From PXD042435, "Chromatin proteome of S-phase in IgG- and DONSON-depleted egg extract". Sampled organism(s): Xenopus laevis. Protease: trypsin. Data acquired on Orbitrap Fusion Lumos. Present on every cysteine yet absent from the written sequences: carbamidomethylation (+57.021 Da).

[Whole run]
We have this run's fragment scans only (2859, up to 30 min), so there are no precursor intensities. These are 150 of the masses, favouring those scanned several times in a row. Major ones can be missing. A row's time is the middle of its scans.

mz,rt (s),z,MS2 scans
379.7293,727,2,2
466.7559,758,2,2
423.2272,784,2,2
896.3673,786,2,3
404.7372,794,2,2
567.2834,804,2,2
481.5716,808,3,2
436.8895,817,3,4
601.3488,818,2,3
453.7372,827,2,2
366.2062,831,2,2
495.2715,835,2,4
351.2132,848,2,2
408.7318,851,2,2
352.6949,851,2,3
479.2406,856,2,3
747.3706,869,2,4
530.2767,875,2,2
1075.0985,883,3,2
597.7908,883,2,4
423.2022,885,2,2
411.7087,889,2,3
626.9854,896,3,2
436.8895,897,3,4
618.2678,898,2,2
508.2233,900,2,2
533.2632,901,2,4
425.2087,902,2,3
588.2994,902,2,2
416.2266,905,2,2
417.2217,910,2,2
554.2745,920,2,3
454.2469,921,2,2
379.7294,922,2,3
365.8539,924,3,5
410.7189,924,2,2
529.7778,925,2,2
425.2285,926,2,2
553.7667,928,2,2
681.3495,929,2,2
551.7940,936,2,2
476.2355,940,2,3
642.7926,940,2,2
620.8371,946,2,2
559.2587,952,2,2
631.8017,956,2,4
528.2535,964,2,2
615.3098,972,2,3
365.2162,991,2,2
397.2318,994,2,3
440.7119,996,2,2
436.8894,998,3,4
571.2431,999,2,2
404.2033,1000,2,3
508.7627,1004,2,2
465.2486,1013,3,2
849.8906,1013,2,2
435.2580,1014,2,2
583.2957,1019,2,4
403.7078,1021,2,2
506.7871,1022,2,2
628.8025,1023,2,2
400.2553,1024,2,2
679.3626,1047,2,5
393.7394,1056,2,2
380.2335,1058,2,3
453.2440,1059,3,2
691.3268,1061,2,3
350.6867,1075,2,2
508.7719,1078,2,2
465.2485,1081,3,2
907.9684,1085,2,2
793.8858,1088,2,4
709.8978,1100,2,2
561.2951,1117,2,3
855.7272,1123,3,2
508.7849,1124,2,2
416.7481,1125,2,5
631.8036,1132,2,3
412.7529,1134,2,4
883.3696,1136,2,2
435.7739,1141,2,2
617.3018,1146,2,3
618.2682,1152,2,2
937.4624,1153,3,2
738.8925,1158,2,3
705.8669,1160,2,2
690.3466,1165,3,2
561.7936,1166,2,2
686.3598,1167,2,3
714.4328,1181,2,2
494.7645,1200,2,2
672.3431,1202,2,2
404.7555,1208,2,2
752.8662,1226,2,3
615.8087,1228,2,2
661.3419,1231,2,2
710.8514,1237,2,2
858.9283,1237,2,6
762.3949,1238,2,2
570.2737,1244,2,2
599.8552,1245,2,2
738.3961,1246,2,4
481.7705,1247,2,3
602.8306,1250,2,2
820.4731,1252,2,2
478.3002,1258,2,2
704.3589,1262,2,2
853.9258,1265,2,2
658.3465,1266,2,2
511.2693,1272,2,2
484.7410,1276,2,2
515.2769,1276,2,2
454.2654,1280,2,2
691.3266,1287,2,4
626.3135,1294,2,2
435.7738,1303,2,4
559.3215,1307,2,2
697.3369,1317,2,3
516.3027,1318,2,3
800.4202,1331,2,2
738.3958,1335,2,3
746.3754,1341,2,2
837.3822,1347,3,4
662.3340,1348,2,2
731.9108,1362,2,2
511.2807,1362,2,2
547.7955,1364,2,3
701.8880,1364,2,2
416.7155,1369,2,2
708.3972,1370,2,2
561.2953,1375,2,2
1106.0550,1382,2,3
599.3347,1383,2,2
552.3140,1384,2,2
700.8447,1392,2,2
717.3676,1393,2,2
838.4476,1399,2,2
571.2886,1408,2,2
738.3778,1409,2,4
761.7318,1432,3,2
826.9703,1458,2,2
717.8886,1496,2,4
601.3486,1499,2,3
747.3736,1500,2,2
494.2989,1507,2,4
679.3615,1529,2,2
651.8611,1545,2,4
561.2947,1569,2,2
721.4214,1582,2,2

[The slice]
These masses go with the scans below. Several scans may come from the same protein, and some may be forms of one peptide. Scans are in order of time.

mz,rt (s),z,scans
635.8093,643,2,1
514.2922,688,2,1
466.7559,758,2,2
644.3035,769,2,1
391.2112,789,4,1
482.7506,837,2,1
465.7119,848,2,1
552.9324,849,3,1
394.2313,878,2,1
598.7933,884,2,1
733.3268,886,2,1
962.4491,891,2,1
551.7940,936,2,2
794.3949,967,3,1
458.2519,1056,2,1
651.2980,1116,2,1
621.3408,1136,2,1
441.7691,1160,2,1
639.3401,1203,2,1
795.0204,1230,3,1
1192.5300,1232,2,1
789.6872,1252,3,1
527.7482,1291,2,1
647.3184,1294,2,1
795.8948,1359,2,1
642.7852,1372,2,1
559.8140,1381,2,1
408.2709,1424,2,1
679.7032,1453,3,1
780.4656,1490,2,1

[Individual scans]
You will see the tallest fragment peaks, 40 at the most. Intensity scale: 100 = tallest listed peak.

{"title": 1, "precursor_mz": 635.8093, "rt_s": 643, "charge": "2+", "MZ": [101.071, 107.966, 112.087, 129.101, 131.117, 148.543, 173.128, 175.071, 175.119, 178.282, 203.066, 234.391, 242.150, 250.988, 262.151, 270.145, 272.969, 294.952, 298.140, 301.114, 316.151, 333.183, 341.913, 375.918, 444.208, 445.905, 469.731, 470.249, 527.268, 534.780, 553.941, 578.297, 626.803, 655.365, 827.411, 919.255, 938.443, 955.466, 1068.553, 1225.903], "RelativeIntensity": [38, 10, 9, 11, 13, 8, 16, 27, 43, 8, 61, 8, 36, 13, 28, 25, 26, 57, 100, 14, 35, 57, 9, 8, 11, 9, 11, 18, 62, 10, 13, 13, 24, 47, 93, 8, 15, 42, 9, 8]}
Top candidate: DSLQGDKGHASR
Est. probability: 99%
Alternative assignments: none
Protein: DNA replication licensing factor mcm7-B (mcm7-b, Q7ZXB1)
Explained peaks:
ion	m/z
immonium Q	101.071
immonium R-17	112.087
a2	175.071
y1	175.119
b2	203.066
LQ internal	242.150
y2	262.151
b3-18	298.140
QGD internal	301.114
b3	316.151
b4	444.208
y4	470.249
y5	527.268
y10^2	534.780
y11^2	578.297
prec-18^2	626.803
y6	655.365
y8	827.411
y9	955.466
y10	1068.553

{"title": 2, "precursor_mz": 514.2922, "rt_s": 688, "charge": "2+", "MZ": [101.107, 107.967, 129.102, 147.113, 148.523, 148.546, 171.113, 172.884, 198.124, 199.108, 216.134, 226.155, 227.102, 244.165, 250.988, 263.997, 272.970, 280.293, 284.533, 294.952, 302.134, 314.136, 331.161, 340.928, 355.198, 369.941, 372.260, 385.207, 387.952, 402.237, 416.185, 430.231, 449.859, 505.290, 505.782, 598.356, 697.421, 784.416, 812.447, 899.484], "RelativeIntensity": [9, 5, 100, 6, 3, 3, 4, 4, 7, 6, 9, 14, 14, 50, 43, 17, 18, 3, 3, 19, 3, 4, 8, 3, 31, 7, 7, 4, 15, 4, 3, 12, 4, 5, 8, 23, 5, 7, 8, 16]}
Top candidate: KSDVPEKPK
Est. probability: 99%
Alternative assignments: none
Protein: Nucleolar transcription factor 1-A (ubtf-a, P25979) (or a close relative)
Explained peaks:
ion	m/z
a1	101.107
y1-18	129.102
y1	147.113
b2-18	198.124
b2-17	199.108
b2	216.134
y2-18	226.155
y2	244.165
SDV internal	302.134
b3-17	314.136
b3	331.161
PEK internal	355.198
y3	372.260
a4	402.237
b4	430.231
prec-18^2	505.290
prec-17^2	505.782
y5	598.356
y6	697.421
b7	784.416
y7	812.447
y8	899.484

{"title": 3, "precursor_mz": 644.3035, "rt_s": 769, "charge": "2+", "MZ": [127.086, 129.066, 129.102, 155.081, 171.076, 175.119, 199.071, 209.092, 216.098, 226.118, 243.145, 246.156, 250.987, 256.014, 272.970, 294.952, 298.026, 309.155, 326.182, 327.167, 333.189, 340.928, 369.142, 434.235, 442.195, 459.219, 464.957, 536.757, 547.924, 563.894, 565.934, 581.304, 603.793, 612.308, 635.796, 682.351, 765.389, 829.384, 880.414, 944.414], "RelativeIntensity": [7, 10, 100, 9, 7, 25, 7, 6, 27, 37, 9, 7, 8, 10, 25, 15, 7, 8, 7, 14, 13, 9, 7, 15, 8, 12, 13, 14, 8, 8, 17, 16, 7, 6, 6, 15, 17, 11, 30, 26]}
Top candidate: TNKDM[Oxidation]TFTSAR
Est. probability: 99%
Alternative assignments: none
Protein: DNA replication licensing factor mcm7-B (mcm7-b, Q7ZXB1) (or a close relative)
Explained peaks:
ion	m/z
y1	175.119
b2-17	199.071
b2	216.098
y2	246.156
b3-18	326.182
b3-17	327.167
y3	333.189
y4	434.235
b4-17	442.195
b4	459.219
y9^2	536.757
y5	581.304
prec-64^2	612.308
y6	682.351
y7-64	765.389
y7	829.384
y8-64	880.414
y8	944.414

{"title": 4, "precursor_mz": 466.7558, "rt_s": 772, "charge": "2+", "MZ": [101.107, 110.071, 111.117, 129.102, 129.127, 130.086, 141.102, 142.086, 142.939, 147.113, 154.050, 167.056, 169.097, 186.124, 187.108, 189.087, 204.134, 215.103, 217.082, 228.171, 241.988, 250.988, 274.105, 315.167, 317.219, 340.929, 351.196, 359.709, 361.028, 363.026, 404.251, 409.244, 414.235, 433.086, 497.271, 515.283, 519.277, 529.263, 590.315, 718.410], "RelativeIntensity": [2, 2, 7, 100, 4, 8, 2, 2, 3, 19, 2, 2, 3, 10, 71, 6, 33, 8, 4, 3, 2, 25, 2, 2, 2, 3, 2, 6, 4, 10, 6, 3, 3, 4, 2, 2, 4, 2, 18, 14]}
Top candidate: DVKADSIGK
Est. probability: 99%
Alternative assignments: none
Protein: DNA replication licensing factor mcm7-B (mcm7-b, Q7ZXB1) (or a close relative)
Explained peaks:
ion	m/z
immonium K	101.107
y1-18	129.102
y1-17	130.086
y1	147.113
y2-18	186.124
a2	187.108
y2	204.134
b2	215.103
VK internal	228.171
ADS internal	274.105
KAD internal	315.167
y3	317.219
y7-17^2	351.196
y7^2	359.709
y4	404.251
y8^2	409.244
b4	414.235
y5	519.277
b5	529.263
y6	590.315
y7	718.410

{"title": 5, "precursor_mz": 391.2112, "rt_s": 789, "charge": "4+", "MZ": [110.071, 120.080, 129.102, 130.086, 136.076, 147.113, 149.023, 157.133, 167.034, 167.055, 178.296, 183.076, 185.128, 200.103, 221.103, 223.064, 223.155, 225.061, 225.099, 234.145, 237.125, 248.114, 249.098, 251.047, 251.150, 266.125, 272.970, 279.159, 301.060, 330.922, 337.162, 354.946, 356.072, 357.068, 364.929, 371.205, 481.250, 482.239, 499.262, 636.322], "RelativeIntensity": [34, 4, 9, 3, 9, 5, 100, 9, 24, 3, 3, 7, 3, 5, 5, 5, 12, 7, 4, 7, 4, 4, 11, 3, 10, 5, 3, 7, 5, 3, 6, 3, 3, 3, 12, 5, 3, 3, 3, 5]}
Top candidate: LAQHITYVHQHSK
Est. probability: 99%
Alternative assignments: none
Protein: DNA replication licensing factor mcm7-B (mcm7-b, Q7ZXB1) (or a close relative)
Explained peaks:
ion	m/z
immonium H	110.071
y1-18	129.102
y1-17	130.086
immonium Y	136.076
y1	147.113
a2	157.133
b2	185.128
y2	234.145
AQH internal	337.162
y3	371.205
y4-18	481.250
y4-17	482.239
y4	499.262
y5	636.322

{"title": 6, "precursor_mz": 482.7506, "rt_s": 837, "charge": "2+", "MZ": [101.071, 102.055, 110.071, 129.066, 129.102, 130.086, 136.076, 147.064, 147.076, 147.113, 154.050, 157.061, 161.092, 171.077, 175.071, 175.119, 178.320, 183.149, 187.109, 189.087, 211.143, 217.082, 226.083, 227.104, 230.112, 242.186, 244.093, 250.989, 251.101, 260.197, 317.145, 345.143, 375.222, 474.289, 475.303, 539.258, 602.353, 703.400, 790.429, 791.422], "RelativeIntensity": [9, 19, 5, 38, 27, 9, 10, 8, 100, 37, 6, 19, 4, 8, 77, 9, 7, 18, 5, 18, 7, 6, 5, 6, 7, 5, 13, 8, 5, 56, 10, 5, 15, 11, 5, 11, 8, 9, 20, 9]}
Top candidate: SSSTQVDLK
Est. probability: 99%
Alternative assignments: none
Protein: Coilin (coil, Q09003)
Explained peaks:
ion	m/z
immonium Q	101.071
y1-18	129.102
y1-17	130.086
a2	147.076
y1	147.113
b2-18	157.061
ST-28 internal	161.092
ST-18 internal	171.077
b2	175.071
ST internal	189.087
TQ internal	230.112
y2-18	242.186
b3-18	244.093
y2	260.197
STQ internal	317.145
b4-18	345.143
y3	375.222
y4	474.289
y5	602.353
y6	703.400
y7	790.429

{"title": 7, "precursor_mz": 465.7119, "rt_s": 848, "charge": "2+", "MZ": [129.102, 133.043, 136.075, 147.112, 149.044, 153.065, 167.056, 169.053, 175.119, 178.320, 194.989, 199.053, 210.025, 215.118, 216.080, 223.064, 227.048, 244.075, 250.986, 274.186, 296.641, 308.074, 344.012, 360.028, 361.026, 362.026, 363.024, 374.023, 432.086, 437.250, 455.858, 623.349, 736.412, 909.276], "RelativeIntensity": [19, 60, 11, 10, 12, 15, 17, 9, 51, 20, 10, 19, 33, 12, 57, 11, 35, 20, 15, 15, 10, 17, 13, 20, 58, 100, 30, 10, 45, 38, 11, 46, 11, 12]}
Top candidate: CM[Oxidation]SVYVR
Est. probability: 98%
Alternative assignments: none
Protein: DNA replication licensing factor mcm7-B (mcm7-b, Q7ZXB1) (or a close relative)
Explained peaks:
ion	m/z
a1	133.043
immonium Y	136.075
y1	175.119
b2-64	244.075
y2	274.186
b2	308.074
y3	437.250
y5	623.349

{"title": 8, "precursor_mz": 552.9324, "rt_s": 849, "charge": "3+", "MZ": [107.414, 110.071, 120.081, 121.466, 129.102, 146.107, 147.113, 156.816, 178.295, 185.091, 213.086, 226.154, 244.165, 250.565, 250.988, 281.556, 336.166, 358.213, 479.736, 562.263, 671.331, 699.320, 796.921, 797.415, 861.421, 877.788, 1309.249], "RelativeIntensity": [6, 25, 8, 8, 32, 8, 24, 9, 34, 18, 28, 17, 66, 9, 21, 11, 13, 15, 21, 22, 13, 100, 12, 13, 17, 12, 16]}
Top candidate: FREEHPDLM[Oxidation]QNPK
Est. probability: 99%
Alternative assignments: none
Protein: Nucleolar transcription factor 1-A (ubtf-a, P25979) (or a close relative)
Explained peaks:
ion	m/z
immonium H	110.071
immonium F	120.081
y1-18	129.102
y1	147.113
PD-28 internal	185.091
PD internal	213.086
y2-18	226.154
y2	244.165
y3	358.213
y8^2	479.736
b4	562.263
b5	699.320
y7-64	797.415
y7	861.421

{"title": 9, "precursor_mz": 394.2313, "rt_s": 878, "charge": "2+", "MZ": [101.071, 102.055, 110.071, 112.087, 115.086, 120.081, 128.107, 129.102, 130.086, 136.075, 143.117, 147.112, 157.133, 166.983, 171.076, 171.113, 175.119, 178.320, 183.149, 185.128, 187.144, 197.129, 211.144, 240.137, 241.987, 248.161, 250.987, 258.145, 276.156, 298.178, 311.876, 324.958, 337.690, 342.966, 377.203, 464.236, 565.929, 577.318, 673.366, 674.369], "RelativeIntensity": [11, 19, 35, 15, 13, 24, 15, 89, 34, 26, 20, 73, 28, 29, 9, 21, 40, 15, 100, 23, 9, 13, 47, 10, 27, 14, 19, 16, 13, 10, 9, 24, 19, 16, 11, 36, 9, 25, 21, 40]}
Top candidate: IPLSTEK
Est. probability: 99%
Alternative assignments: none
Protein: Nuclear pore complex protein Nup85 (nup85, Q68FJ0)
Explained peaks:
ion	m/z
immonium E	102.055
y1-18	129.102
y1-17	130.086
y1	147.112
a2	183.149
b2	211.144
y2-18	258.145
y2	276.156
PLS internal	298.178
y6^2	337.690
y3	377.203
y4	464.236
y5	577.318
y6	674.369

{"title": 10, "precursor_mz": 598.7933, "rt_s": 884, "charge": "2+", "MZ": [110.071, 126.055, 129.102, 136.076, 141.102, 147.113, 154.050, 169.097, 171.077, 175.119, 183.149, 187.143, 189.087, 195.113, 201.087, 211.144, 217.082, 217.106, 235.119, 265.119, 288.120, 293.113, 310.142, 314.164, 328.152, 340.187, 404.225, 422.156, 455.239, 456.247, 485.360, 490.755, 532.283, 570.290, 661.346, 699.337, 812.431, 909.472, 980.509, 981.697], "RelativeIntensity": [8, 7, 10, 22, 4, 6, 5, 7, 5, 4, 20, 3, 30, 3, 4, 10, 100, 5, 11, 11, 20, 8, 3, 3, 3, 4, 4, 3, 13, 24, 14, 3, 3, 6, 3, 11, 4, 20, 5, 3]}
Top candidate: SEAPIENPPDK
Est. probability: 99%
Alternative assignments: none
Protein: Coilin (coil, Q09003)
Explained peaks:
ion	m/z
y1-18	129.102
AP-28 internal	141.102
y1	147.113
AP internal	169.097
PI-28 internal	183.149
a2	189.087
PP internal	195.113
EA internal	201.087
PI internal	211.144
b2	217.082
b3	288.120
PPD internal	310.142
PIE internal	340.187
y8^2	455.239
y4	456.247
y9^2	490.755
y5	570.290
y6	699.337
y8	909.472
y9	980.509

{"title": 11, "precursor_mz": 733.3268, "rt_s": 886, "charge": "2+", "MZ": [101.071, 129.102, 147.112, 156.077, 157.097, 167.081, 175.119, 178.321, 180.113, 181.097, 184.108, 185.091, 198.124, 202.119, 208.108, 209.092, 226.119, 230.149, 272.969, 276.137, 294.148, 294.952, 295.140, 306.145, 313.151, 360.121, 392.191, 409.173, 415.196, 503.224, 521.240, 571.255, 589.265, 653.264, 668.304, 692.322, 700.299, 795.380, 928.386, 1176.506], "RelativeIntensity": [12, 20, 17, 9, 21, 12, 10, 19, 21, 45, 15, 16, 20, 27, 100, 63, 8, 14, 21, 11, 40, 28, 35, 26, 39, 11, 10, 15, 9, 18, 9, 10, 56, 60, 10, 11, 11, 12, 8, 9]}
Top candidate: QPPSQFQPM[Oxidation]DM[Oxidation]K
Est. probability: 99%
Alternative assignments: none
Protein: DNA replication licensing factor mcm7-B (mcm7-b, Q7ZXB1)
Explained peaks:
ion	m/z
a1	101.071
y1-18	129.102
y1	147.112
PS-28 internal	157.097
PS-18 internal	167.081
PS internal	185.091
a2	198.124
b2-18	208.108
b2-17	209.092
b2	226.119
y2-64	230.149
y2-18	276.137
y2	294.148
PSQ-18 internal	295.140
b3-17	306.145
PSQ internal	313.151
PM[Oxidation]D internal	360.121
b4-18	392.191
y3	409.173
b5-17	521.240
y5-64	589.265
y5	653.264
b6-17	668.304
b7-18	795.380
y7	928.386

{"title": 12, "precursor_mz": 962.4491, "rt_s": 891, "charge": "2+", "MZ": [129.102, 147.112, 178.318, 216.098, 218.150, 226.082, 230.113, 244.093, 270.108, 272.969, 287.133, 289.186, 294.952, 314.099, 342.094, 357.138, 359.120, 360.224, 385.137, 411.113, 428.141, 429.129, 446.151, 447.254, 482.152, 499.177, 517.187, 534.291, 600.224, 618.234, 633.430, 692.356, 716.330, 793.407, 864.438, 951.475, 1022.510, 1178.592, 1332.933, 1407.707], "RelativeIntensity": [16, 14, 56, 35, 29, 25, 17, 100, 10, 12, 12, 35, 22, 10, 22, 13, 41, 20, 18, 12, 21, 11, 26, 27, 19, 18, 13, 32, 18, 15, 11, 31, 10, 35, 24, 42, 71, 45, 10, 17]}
Top candidate: NEDSATQGVASATGTSSAAAK
Est. probability: 99%
Alternative assignments: none
Protein: a variant or close relative of Protein enabled homolog (XELAEV_18026281mg, A0A974HJ54)
Explained peaks:
ion	m/z
y1-18	129.102
y1	147.112
a2	216.098
y2	218.150
b2-18	226.082
TQ internal	230.113
b2	244.093
TQG internal	287.133
y3	289.186
b3-17	342.094
b3	359.120
y4	360.224
b4-18	428.141
b4-17	429.129
b4	446.151
y5	447.254
b5-18	499.177
b5	517.187
y6	534.291
b6-18	600.224
b6	618.234
y8	692.356
y9	793.407
y10	864.438
y11	951.475
y12	1022.510
y14	1178.592
y16	1407.707

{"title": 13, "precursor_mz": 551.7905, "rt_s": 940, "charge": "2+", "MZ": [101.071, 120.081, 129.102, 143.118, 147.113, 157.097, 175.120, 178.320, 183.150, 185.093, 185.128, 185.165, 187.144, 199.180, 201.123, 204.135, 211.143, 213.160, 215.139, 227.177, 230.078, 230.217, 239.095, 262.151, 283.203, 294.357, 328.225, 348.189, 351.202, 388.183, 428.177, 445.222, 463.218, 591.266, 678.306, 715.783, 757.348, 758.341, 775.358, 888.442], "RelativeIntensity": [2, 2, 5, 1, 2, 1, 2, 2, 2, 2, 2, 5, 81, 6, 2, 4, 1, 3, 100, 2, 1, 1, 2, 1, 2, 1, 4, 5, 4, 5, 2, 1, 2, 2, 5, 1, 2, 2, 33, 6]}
Top candidate: TLLPSQDNSK
Est. probability: 99%
Alternative assignments: none
Protein: Nucleolar transcription factor 1-A (ubtf-a, P25979)
Explained peaks:
ion	m/z
immonium Q	101.071
y1-18	129.102
y1	147.113
PS-28 internal	157.097
LP-28 internal	183.150
PS internal	185.093
a2	187.144
LL-28 internal	199.180
LP internal	211.143
b2	215.139
LL internal	227.177
DN internal	230.078
b3	328.225
y3	348.189
y7^2	388.183
PSQD internal	428.177
y4	463.218
y6	678.306
y7-18	757.348
y7	775.358
y8	888.442

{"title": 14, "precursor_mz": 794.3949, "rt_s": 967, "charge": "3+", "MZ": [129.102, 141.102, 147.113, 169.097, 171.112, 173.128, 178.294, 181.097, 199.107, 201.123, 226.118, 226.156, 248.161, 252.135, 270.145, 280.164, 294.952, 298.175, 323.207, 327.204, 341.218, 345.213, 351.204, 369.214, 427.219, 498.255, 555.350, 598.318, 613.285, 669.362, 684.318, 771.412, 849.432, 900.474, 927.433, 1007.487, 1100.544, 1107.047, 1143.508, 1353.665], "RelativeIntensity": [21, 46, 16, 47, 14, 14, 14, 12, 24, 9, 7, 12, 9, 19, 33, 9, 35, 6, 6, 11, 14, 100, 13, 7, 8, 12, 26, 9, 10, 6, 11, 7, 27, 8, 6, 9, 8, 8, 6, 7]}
Top candidate: APTVEADPKEDKAEESEPLPTK
Est. probability: 99%
Alternative assignments: none
Protein: a variant or close relative of Protein enabled homolog (XELAEV_18026281mg, A0A974HJ54)
Explained peaks:
ion	m/z
y1-18	129.102
a2	141.102
y1	147.113
b2	169.097
PT-28 internal	171.112
TV-28 internal	173.128
PT-18 internal	181.097
PT internal	199.107
TV internal	201.123
PK internal	226.156
y2	248.161
b3-18	252.135
b3	270.145
PTV-18 internal	280.164
PTV internal	298.175
y3-18	327.204
a4	341.218
y3	345.213
b4-18	351.204
b4	369.214
PTVE internal	427.219
b5	498.255
y5	555.350
PKEDK internal	598.318
PTVEAD internal	613.285
b7	684.318
y15^2	849.432
y8	900.474
y10	1100.544
y20^2	1107.047

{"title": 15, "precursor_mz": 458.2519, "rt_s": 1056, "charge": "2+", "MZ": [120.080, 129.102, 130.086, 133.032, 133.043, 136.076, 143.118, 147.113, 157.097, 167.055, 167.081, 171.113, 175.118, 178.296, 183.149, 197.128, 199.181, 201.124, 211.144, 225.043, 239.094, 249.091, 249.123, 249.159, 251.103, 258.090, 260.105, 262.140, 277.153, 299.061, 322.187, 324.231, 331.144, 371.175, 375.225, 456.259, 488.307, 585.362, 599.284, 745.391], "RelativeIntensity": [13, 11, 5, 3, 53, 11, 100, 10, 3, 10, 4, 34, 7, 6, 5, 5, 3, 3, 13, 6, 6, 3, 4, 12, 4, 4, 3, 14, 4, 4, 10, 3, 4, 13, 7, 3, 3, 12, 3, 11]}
Top candidate: unidentified

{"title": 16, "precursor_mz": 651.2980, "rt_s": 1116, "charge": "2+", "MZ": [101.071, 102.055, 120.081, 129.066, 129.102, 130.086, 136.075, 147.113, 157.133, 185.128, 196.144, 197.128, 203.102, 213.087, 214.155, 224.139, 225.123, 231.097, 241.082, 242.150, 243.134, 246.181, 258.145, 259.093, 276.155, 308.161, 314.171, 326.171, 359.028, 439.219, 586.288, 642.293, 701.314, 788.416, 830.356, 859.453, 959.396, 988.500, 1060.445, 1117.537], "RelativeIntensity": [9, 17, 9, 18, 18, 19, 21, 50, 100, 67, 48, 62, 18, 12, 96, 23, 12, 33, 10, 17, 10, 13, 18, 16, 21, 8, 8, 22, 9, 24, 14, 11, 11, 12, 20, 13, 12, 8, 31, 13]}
Top candidate: QITEEDFYEK
Est. probability: 99%
Alternative assignments: none
Protein: DNA replication licensing factor mcm7-B (mcm7-b, Q7ZXB1) (or a close relative)
Explained peaks:
ion	m/z
a1	101.071
immonium E	102.055
immonium F	120.081
y1-18	129.102
y1-17	130.086
immonium Y	136.075
y1	147.113
TE-28 internal	203.102
TE-18 internal	213.087
a2	214.155
b2-18	224.139
b2-17	225.123
TE internal	231.097
EE-18 internal	241.082
b2	242.150
y2-18	258.145
EE internal	259.093
y2	276.155
b3-17	326.171
y3	439.219
y4	586.288
prec-18^2	642.293
y5	701.314
y6	830.356
y7	959.396
y8	1060.445

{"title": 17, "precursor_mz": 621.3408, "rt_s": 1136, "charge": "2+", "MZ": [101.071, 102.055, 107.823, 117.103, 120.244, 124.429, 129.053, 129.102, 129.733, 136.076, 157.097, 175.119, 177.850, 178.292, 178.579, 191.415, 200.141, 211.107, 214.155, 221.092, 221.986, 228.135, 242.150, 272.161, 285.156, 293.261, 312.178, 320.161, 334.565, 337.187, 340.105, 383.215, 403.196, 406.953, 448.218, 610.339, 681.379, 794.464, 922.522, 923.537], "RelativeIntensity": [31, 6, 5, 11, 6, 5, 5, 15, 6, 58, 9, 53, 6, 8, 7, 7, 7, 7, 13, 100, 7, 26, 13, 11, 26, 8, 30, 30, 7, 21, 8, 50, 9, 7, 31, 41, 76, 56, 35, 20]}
Top candidate: YGVQLANIAHR
Est. probability: 99%
Alternative assignments: none
Protein: DNA replication licensing factor mcm7-B (mcm7-b, Q7ZXB1) (or a close relative)
Explained peaks:
ion	m/z
immonium Q	101.071
GV-28 internal	129.102
immonium Y	136.076
GV internal	157.097
y1	175.119
VQ-28 internal	200.141
QL-28 internal	214.155
b2	221.092
VQ internal	228.135
QL internal	242.150
GVQ internal	285.156
y2	312.178
b3	320.161
y3	383.215
b4	448.218
y5	610.339
y6	681.379
y7	794.464
y8	922.522

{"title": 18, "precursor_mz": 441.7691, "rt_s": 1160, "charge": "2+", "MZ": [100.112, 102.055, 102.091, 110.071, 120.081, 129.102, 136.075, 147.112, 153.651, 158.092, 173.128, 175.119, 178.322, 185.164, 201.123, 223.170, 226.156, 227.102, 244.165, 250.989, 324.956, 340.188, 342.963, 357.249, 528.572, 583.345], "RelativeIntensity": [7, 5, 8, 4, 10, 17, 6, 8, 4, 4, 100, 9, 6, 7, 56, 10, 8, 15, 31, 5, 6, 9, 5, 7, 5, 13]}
Top candidate: TVVPEIPK
Est. probability: 99%
Alternative assignments: none
Protein: LOW QUALITY PROTEIN: microcephalin-like (LOC108716177, A0A8J1KSD0)
Explained peaks:
ion	m/z
immonium E	102.055
y1-18	129.102
y1	147.112
a2	173.128
b2	201.123
y2-18	226.156
PE internal	227.102
y2	244.165
PEI internal	340.188
y3	357.249
y5	583.345

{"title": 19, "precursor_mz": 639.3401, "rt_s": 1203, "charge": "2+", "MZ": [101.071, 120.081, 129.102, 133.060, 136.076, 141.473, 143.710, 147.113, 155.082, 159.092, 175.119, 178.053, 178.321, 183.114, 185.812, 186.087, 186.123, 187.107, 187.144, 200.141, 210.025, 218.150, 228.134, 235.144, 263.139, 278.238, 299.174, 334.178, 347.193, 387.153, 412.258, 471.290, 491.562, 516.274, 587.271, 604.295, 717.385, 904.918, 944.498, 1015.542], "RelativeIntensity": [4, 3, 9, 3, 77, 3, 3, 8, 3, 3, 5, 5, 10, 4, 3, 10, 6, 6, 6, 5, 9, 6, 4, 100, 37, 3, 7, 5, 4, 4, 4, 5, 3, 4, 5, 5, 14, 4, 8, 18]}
Top candidate: YVANIIQEEAK
Est. probability: 99%
Alternative assignments: none
Protein: BRCT domain-containing protein (XELAEV_18008068mg, A0A974I5N7)
Explained peaks:
ion	m/z
immonium Q	101.071
y1-18	129.102
immonium Y	136.076
y1	147.113
AN internal	186.087
y2-18	200.141
y2	218.150
NI internal	228.134
a2	235.144
b2	263.139
ANI internal	299.174
b3	334.178
y3	347.193
QEE internal	387.153
ANII internal	412.258
y5-17	587.271
y5	604.295
y6	717.385
y8	944.498
y9	1015.542

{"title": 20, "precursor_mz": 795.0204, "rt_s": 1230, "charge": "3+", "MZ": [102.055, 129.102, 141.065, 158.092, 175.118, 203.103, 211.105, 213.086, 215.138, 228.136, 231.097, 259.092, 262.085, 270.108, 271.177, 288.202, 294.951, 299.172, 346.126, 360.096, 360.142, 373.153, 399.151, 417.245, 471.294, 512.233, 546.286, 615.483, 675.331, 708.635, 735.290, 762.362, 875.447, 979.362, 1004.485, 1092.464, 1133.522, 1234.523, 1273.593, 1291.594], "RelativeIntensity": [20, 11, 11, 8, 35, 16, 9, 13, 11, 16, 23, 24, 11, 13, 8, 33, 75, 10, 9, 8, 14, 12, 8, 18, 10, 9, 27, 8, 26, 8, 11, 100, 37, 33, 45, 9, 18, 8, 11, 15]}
Top candidate: M[Oxidation]NKTEDDELGTEELSEEELR
Est. probability: 99%
Alternative assignments: none
Protein: DNA replication licensing factor mcm7-B (mcm7-b, Q7ZXB1)
Explained peaks:
ion	m/z
immonium E	102.055
y1-17	158.092
y1	175.118
TE-28 internal	203.103
TE-18 internal	213.086
TE internal	231.097
EE internal	259.092
b2	262.085
y2-17	271.177
y2	288.202
TED internal	346.126
TEE internal	360.142
b3-17	373.153
y3	417.245
y4	546.286
y5	675.331
b6	735.290
y6	762.362
y7	875.447
b8	979.362
y8	1004.485
y9	1133.522
y11-18	1273.593
y11	1291.594

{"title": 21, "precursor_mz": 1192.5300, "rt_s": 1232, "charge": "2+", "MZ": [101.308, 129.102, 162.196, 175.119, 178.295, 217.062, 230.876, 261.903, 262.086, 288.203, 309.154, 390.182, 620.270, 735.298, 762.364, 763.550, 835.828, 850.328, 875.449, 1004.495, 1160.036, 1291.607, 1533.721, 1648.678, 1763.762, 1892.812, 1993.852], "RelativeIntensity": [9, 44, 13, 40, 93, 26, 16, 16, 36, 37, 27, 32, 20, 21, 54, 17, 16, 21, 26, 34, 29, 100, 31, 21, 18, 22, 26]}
Top candidate: M[Oxidation]NKTEDDELGTEELSEEELR via the M+1 peak
Est. probability: 99%
Alternative assignments: none
Protein: DNA replication licensing factor mcm7-B (mcm7-b, Q7ZXB1)
Explained peaks:
ion	m/z
y1	175.119
b2	262.086
y2	288.203
b3	390.182
b5	620.270
b6	735.298
y6	762.364
b7	850.328
y7	875.449
y8	1004.495
y11	1291.607
y13	1533.721
y15	1763.762
y16	1892.812
y17	1993.852

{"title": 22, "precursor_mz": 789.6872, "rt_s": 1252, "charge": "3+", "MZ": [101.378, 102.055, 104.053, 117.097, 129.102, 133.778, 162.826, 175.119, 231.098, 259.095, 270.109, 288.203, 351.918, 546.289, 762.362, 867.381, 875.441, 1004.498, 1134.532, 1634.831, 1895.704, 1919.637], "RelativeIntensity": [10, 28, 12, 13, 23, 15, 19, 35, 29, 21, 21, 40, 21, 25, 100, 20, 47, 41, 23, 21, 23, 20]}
Against scan 20, the neutral mass is about 16.00 Da lighter. The peaks in common include scan 20's y1, y2, y4, y6, y7 and y8.
Top candidate: MNKTEDDELGTEELSEEELR
Est. probability: 90%
Alternative assignments: none
Protein: DNA replication licensing factor mcm7-B (mcm7-b, Q7ZXB1)
Explained peaks:
ion	m/z
immonium E	102.055
immonium M	104.053
y1	175.119
TE internal	231.098
EE internal	259.095
y2	288.203
y4	546.289
y6	762.362
y7	875.441
y8	1004.498

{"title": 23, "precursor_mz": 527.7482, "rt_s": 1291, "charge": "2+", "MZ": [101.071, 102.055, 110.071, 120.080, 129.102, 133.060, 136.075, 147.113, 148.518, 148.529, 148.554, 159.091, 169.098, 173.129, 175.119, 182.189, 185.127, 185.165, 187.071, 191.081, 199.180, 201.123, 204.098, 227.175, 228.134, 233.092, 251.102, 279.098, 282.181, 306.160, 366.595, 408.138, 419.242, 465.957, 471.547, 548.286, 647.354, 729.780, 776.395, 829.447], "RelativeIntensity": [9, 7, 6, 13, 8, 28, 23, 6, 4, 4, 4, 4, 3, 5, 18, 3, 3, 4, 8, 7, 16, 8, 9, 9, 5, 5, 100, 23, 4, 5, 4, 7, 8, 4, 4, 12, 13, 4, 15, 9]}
Top candidate: DYEVELMR
Est. probability: 99%
Alternative assignments: none
Protein: Nucleolar transcription factor 1-A (ubtf-a, P25979) (or a close relative)
Explained peaks:
ion	m/z
immonium E	102.055
immonium Y	136.075
y1	175.119
a2	251.102
b2	279.098
y2	306.160
b3	408.138
y3	419.242
y4	548.286
y5	647.354
y6	776.395

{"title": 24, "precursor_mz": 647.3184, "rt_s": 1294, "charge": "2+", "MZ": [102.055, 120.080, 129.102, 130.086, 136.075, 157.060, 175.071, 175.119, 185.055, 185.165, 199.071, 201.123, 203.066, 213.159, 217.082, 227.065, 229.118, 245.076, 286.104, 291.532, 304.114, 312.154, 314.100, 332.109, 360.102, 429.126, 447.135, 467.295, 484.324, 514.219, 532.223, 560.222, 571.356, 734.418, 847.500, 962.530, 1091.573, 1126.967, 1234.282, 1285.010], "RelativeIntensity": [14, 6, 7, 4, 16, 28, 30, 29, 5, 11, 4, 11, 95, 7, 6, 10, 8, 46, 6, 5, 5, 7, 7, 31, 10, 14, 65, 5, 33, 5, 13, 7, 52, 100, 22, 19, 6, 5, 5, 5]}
Top candidate: SDEDIYSPVLR
Est. probability: 99%
Alternative assignments: none
Protein: Nuclear pore complex protein Nup85 (nup85, Q68FJ0)
Explained peaks:
ion	m/z
immonium E	102.055
immonium Y	136.075
a2	175.071
y1	175.119
b2-18	185.055
VL-28 internal	185.165
DI-28 internal	201.123
b2	203.066
VL internal	213.159
DE-28 internal	217.082
DE-18 internal	227.065
DI internal	229.118
DE internal	245.076
a3	304.114
b3-18	314.100
b3	332.109
DED internal	360.102
b4-18	429.126
b4	447.135
y4-17	467.295
y4	484.324
a5	532.223
b5	560.222
y5	571.356
y6	734.418
y7	847.500
y8	962.530
y9	1091.573

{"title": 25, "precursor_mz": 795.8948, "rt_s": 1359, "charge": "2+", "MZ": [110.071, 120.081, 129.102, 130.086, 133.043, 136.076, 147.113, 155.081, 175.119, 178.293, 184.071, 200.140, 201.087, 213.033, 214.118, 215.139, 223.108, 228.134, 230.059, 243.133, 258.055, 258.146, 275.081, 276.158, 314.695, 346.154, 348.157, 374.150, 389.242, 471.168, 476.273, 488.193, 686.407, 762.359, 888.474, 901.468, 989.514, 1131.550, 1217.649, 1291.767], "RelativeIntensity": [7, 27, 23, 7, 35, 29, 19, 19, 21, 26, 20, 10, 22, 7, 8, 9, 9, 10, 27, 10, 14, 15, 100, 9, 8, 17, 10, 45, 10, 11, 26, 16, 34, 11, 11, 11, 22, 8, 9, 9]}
Top candidate: CNVNITSDPLSLEK via the M+1 peak
Est. probability: 99%
Alternative assignments: none
Protein: BRCT domain-containing protein (XELAEV_18008068mg, A0A974I5N7)
Explained peaks:
ion	m/z
y1-18	129.102
y1-17	130.086
a1	133.043
y1	147.113
NI-28 internal	200.140
NV internal	214.118
IT internal	215.139
NI internal	228.134
LE internal	243.133
b2-17	258.055
y2-18	258.146
b2	275.081
y2	276.158
a3	346.154
b3	374.150
y3	389.242
b4-17	471.168
y4	476.273
b4	488.193
y6	686.407
y8	888.474
y9	989.514

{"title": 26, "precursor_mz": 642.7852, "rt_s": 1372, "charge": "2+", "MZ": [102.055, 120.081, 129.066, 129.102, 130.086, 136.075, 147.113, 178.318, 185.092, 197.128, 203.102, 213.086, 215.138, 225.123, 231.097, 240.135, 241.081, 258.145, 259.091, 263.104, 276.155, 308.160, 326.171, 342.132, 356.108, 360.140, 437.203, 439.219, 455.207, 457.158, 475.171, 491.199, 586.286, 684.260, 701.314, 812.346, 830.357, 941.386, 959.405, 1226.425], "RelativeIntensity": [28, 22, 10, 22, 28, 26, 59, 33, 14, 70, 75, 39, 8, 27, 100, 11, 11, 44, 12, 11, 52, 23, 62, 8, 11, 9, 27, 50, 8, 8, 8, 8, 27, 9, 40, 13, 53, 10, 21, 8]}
Against scan 16, this peptide measures about 17.03 Da lighter. Recurring here: scan 16's y1, y2, y3, y4, y5, y6 and y7. Moved by the same mass: scan 16's b2 to 225.123.
Top candidate: [Gln->pyro-Glu]-QITEEDFYEK
Est. probability: 99%
Alternative assignments: none
Protein: DNA replication licensing factor mcm7-B (mcm7-b, Q7ZXB1) (or a close relative)
Explained peaks:
ion	m/z
immonium E	102.055
immonium F	120.081
y1-18	129.102
y1-17	130.086
immonium Y	136.075
y1	147.113
a2	197.128
TE-28 internal	203.102
TE-18 internal	213.086
IT internal	215.138
b2	225.123
TE internal	231.097
EE-18 internal	241.081
y2-18	258.145
EE internal	259.091
DF internal	263.104
y2	276.155
b3-18	308.160
b3	326.171
TEE-18 internal	342.132
TEE internal	360.140
b4-18	437.203
y3	439.219
y4	586.286
y5	701.314
y6-18	812.346
y6	830.357
y7-18	941.386
y7	959.405

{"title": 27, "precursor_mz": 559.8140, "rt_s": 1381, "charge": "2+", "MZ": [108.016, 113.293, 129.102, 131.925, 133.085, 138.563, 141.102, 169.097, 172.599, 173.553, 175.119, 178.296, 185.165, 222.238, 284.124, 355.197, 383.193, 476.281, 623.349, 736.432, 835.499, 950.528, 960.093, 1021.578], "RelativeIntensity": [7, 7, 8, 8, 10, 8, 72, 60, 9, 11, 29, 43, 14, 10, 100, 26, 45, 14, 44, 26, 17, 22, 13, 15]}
Top candidate: PADVIFSTIR
Est. probability: 99%
Alternative assignments: none
Protein: DNA replication licensing factor mcm7-B (mcm7-b, Q7ZXB1) (or a close relative)
Explained peaks:
ion	m/z
a2	141.102
b2	169.097
y1	175.119
b3	284.124
a4	355.197
b4	383.193
y4	476.281
y5	623.349
y6	736.432
y7	835.499
y8	950.528

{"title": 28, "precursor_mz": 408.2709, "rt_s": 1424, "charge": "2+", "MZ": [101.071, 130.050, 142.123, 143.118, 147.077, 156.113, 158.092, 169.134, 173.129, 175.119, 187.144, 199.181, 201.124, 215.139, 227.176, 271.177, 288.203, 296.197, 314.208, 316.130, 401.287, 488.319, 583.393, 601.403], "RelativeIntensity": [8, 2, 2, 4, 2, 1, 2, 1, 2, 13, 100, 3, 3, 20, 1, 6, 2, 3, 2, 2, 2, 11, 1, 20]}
Top candidate: TLLSILR
Est. probability: 98%
Alternative assignments: none
Protein: DNA replication licensing factor mcm7-B (mcm7-b, Q7ZXB1)
Explained peaks:
ion	m/z
y1-17	158.092
LS-28 internal	173.129
y1	175.119
a2	187.144
LL-28 internal	199.181
LS internal	201.124
b2	215.139
LL internal	227.176
y2-17	271.177
y2	288.203
LLS-18 internal	296.197
LLS internal	314.208
y3	401.287
y4	488.319
y5-18	583.393
y5	601.403

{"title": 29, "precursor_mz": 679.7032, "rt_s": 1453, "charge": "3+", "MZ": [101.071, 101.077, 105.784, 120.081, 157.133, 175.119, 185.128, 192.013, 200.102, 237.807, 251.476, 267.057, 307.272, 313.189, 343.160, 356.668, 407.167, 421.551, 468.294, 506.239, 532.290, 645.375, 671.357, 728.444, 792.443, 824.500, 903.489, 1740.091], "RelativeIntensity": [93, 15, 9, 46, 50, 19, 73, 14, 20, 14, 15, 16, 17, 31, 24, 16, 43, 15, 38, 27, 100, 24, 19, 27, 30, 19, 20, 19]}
Top candidate: LAQPGDHVGITGVFLPM[Oxidation]LR
Est. probability: 90%
Alternative assignments: none
Protein: DNA replication licensing factor mcm7-B (mcm7-b, Q7ZXB1) (or a close relative)
Explained peaks:
ion	m/z
immonium Q	101.071
immonium F	120.081
a2	157.133
y1	175.119
b2	185.128
AQ internal	200.102
b3	313.189
PGDH internal	407.167
y4-64	468.294
PGDHV internal	506.239
y4	532.290
y5	645.375
y6-64	728.444
y6	792.443

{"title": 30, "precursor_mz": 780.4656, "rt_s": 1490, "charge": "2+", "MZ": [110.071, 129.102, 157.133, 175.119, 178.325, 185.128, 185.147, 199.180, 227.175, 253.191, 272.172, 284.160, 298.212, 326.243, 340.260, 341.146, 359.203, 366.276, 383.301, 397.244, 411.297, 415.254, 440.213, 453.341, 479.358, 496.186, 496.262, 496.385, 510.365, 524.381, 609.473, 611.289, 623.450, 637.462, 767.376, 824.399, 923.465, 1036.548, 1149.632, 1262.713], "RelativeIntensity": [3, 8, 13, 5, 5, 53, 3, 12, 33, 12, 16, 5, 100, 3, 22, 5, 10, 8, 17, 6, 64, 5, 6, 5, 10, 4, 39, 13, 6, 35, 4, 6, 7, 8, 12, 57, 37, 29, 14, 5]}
Top candidate: ALLLLLVGGVDHSPR
Est. probability: 99%
Alternative assignments: none
Protein: DNA replication licensing factor mcm7-B (mcm7-b, Q7ZXB1)
Explained peaks:
ion	m/z
immonium H	110.071
a2	157.133
y1	175.119
b2	185.128
LL-28 internal	199.180
LL internal	227.175
y2	272.172
b3	298.212
LLV internal	326.243
LLL internal	340.260
y3	359.203
a4	383.301
b4	411.297
LLLL internal	453.341
y4	496.262
a5	496.385
b5	524.381
a6	609.473
y5	611.289
b6	637.462
y7	767.376
y8	824.399
y9	923.465
y10	1036.548
y11	1149.632
y12	1262.713

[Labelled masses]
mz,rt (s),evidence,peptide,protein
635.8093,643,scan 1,DSLQGDKGHASR,mcm7-b
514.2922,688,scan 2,KSDVPEKPK,ubtf-a (or a close relative)
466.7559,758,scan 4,DVKADSIGK,mcm7-b (or a close relative)
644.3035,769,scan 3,TNKDM[Oxidation]TFTSAR,mcm7-b (or a close relative)
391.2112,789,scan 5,LAQHITYVHQHSK,mcm7-b (or a close relative)
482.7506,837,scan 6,SSSTQVDLK,coil
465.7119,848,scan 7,CM[Oxidation]SVYVR,mcm7-b (or a close relative)
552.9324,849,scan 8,FREEHPDLM[Oxidation]QNPK,ubtf-a (or a close relative)
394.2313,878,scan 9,IPLSTEK,nup85
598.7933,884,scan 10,SEAPIENPPDK,coil
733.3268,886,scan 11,QPPSQFQPM[Oxidation]DM[Oxidation]K,mcm7-b
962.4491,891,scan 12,NEDSATQGVASATGTSSAAAK,a variant or close relative of Protein enabled homolog (A0A974HJ54)
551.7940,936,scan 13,TLLPSQDNSK,ubtf-a
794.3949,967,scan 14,APTVEADPKEDKAEESEPLPTK,a variant or close relative of Protein enabled homolog (A0A974HJ54)
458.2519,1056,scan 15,not assigned,-
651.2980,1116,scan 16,QITEEDFYEK,mcm7-b (or a close relative)
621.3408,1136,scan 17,YGVQLANIAHR,mcm7-b (or a close relative)
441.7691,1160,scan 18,TVVPEIPK,LOW QUALITY PROTEIN: microcephalin-like (A0A8J1KSD0)
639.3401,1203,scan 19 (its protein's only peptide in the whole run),YVANIIQEEAK,BRCT domain-containing protein (A0A974I5N7) (rests on one peptide)
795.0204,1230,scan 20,M[Oxidation]NKTEDDELGTEELSEEELR,mcm7-b
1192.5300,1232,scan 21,M[Oxidation]NKTEDDELGTEELSEEELR via the M+1 peak,mcm7-b
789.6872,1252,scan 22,MNKTEDDELGTEELSEEELR,mcm7-b
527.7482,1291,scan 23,DYEVELMR,ubtf-a (or a close relative)
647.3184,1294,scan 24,SDEDIYSPVLR,nup85
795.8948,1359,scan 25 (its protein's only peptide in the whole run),CNVNITSDPLSLEK via the M+1 peak,BRCT domain-containing protein (A0A974I5N7) (rests on one peptide)
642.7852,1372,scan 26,[Gln->pyro-Glu]-QITEEDFYEK,mcm7-b (or a close relative)
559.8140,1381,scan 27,PADVIFSTIR,mcm7-b (or a close relative)
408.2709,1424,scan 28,TLLSILR,mcm7-b
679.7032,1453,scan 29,LAQPGDHVGITGVFLPM[Oxidation]LR,mcm7-b (or a close relative)
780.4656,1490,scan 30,ALLLLLVGGVDHSPR,mcm7-b

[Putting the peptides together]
- Scans 1, 3, 4, 5, 7, 11, 16, 17, 20, 21, 22, 26, 27, 28, 29 and 30: 13 peptides of DNA replication licensing factor mcm7-B (mcm7-b, Q7ZXB1). These scans cover residues 32-42, 150-158, 251-257, 263-281, 305-334, 352-366, 532-556, 593-610, 641-652 and 656-665 of its 720 residues. 8 of the peptides could also come from a close relative.
- Scans 2, 8, 13 and 23: 4 peptides of Nucleolar transcription factor 1-A (ubtf-a, P25979). These scans cover residues 36-45, 179-200 and 353-360 of its 677 residues. 3 of the peptides could also come from a close relative.
- Scans 6 and 10: 2 peptides of Coilin (coil, Q09003). These scans cover residues 130-138 and 182-192 of its 536 residues.
- Scans 9 and 24: 2 peptides of Nuclear pore complex protein Nup85 (nup85, Q68FJ0). These scans cover residues 59-69 and 440-446 of its 653 residues.
- Scans 12 and 14: 2 peptides of Protein enabled homolog (XELAEV_18026281mg, A0A974HJ54) or of its close relatives.
- Scans 19 and 25: 2 peptides of BRCT domain-containing protein (XELAEV_18008068mg, A0A974I5N7). These scans cover residues 391-401 and 544-557 of its 904 residues.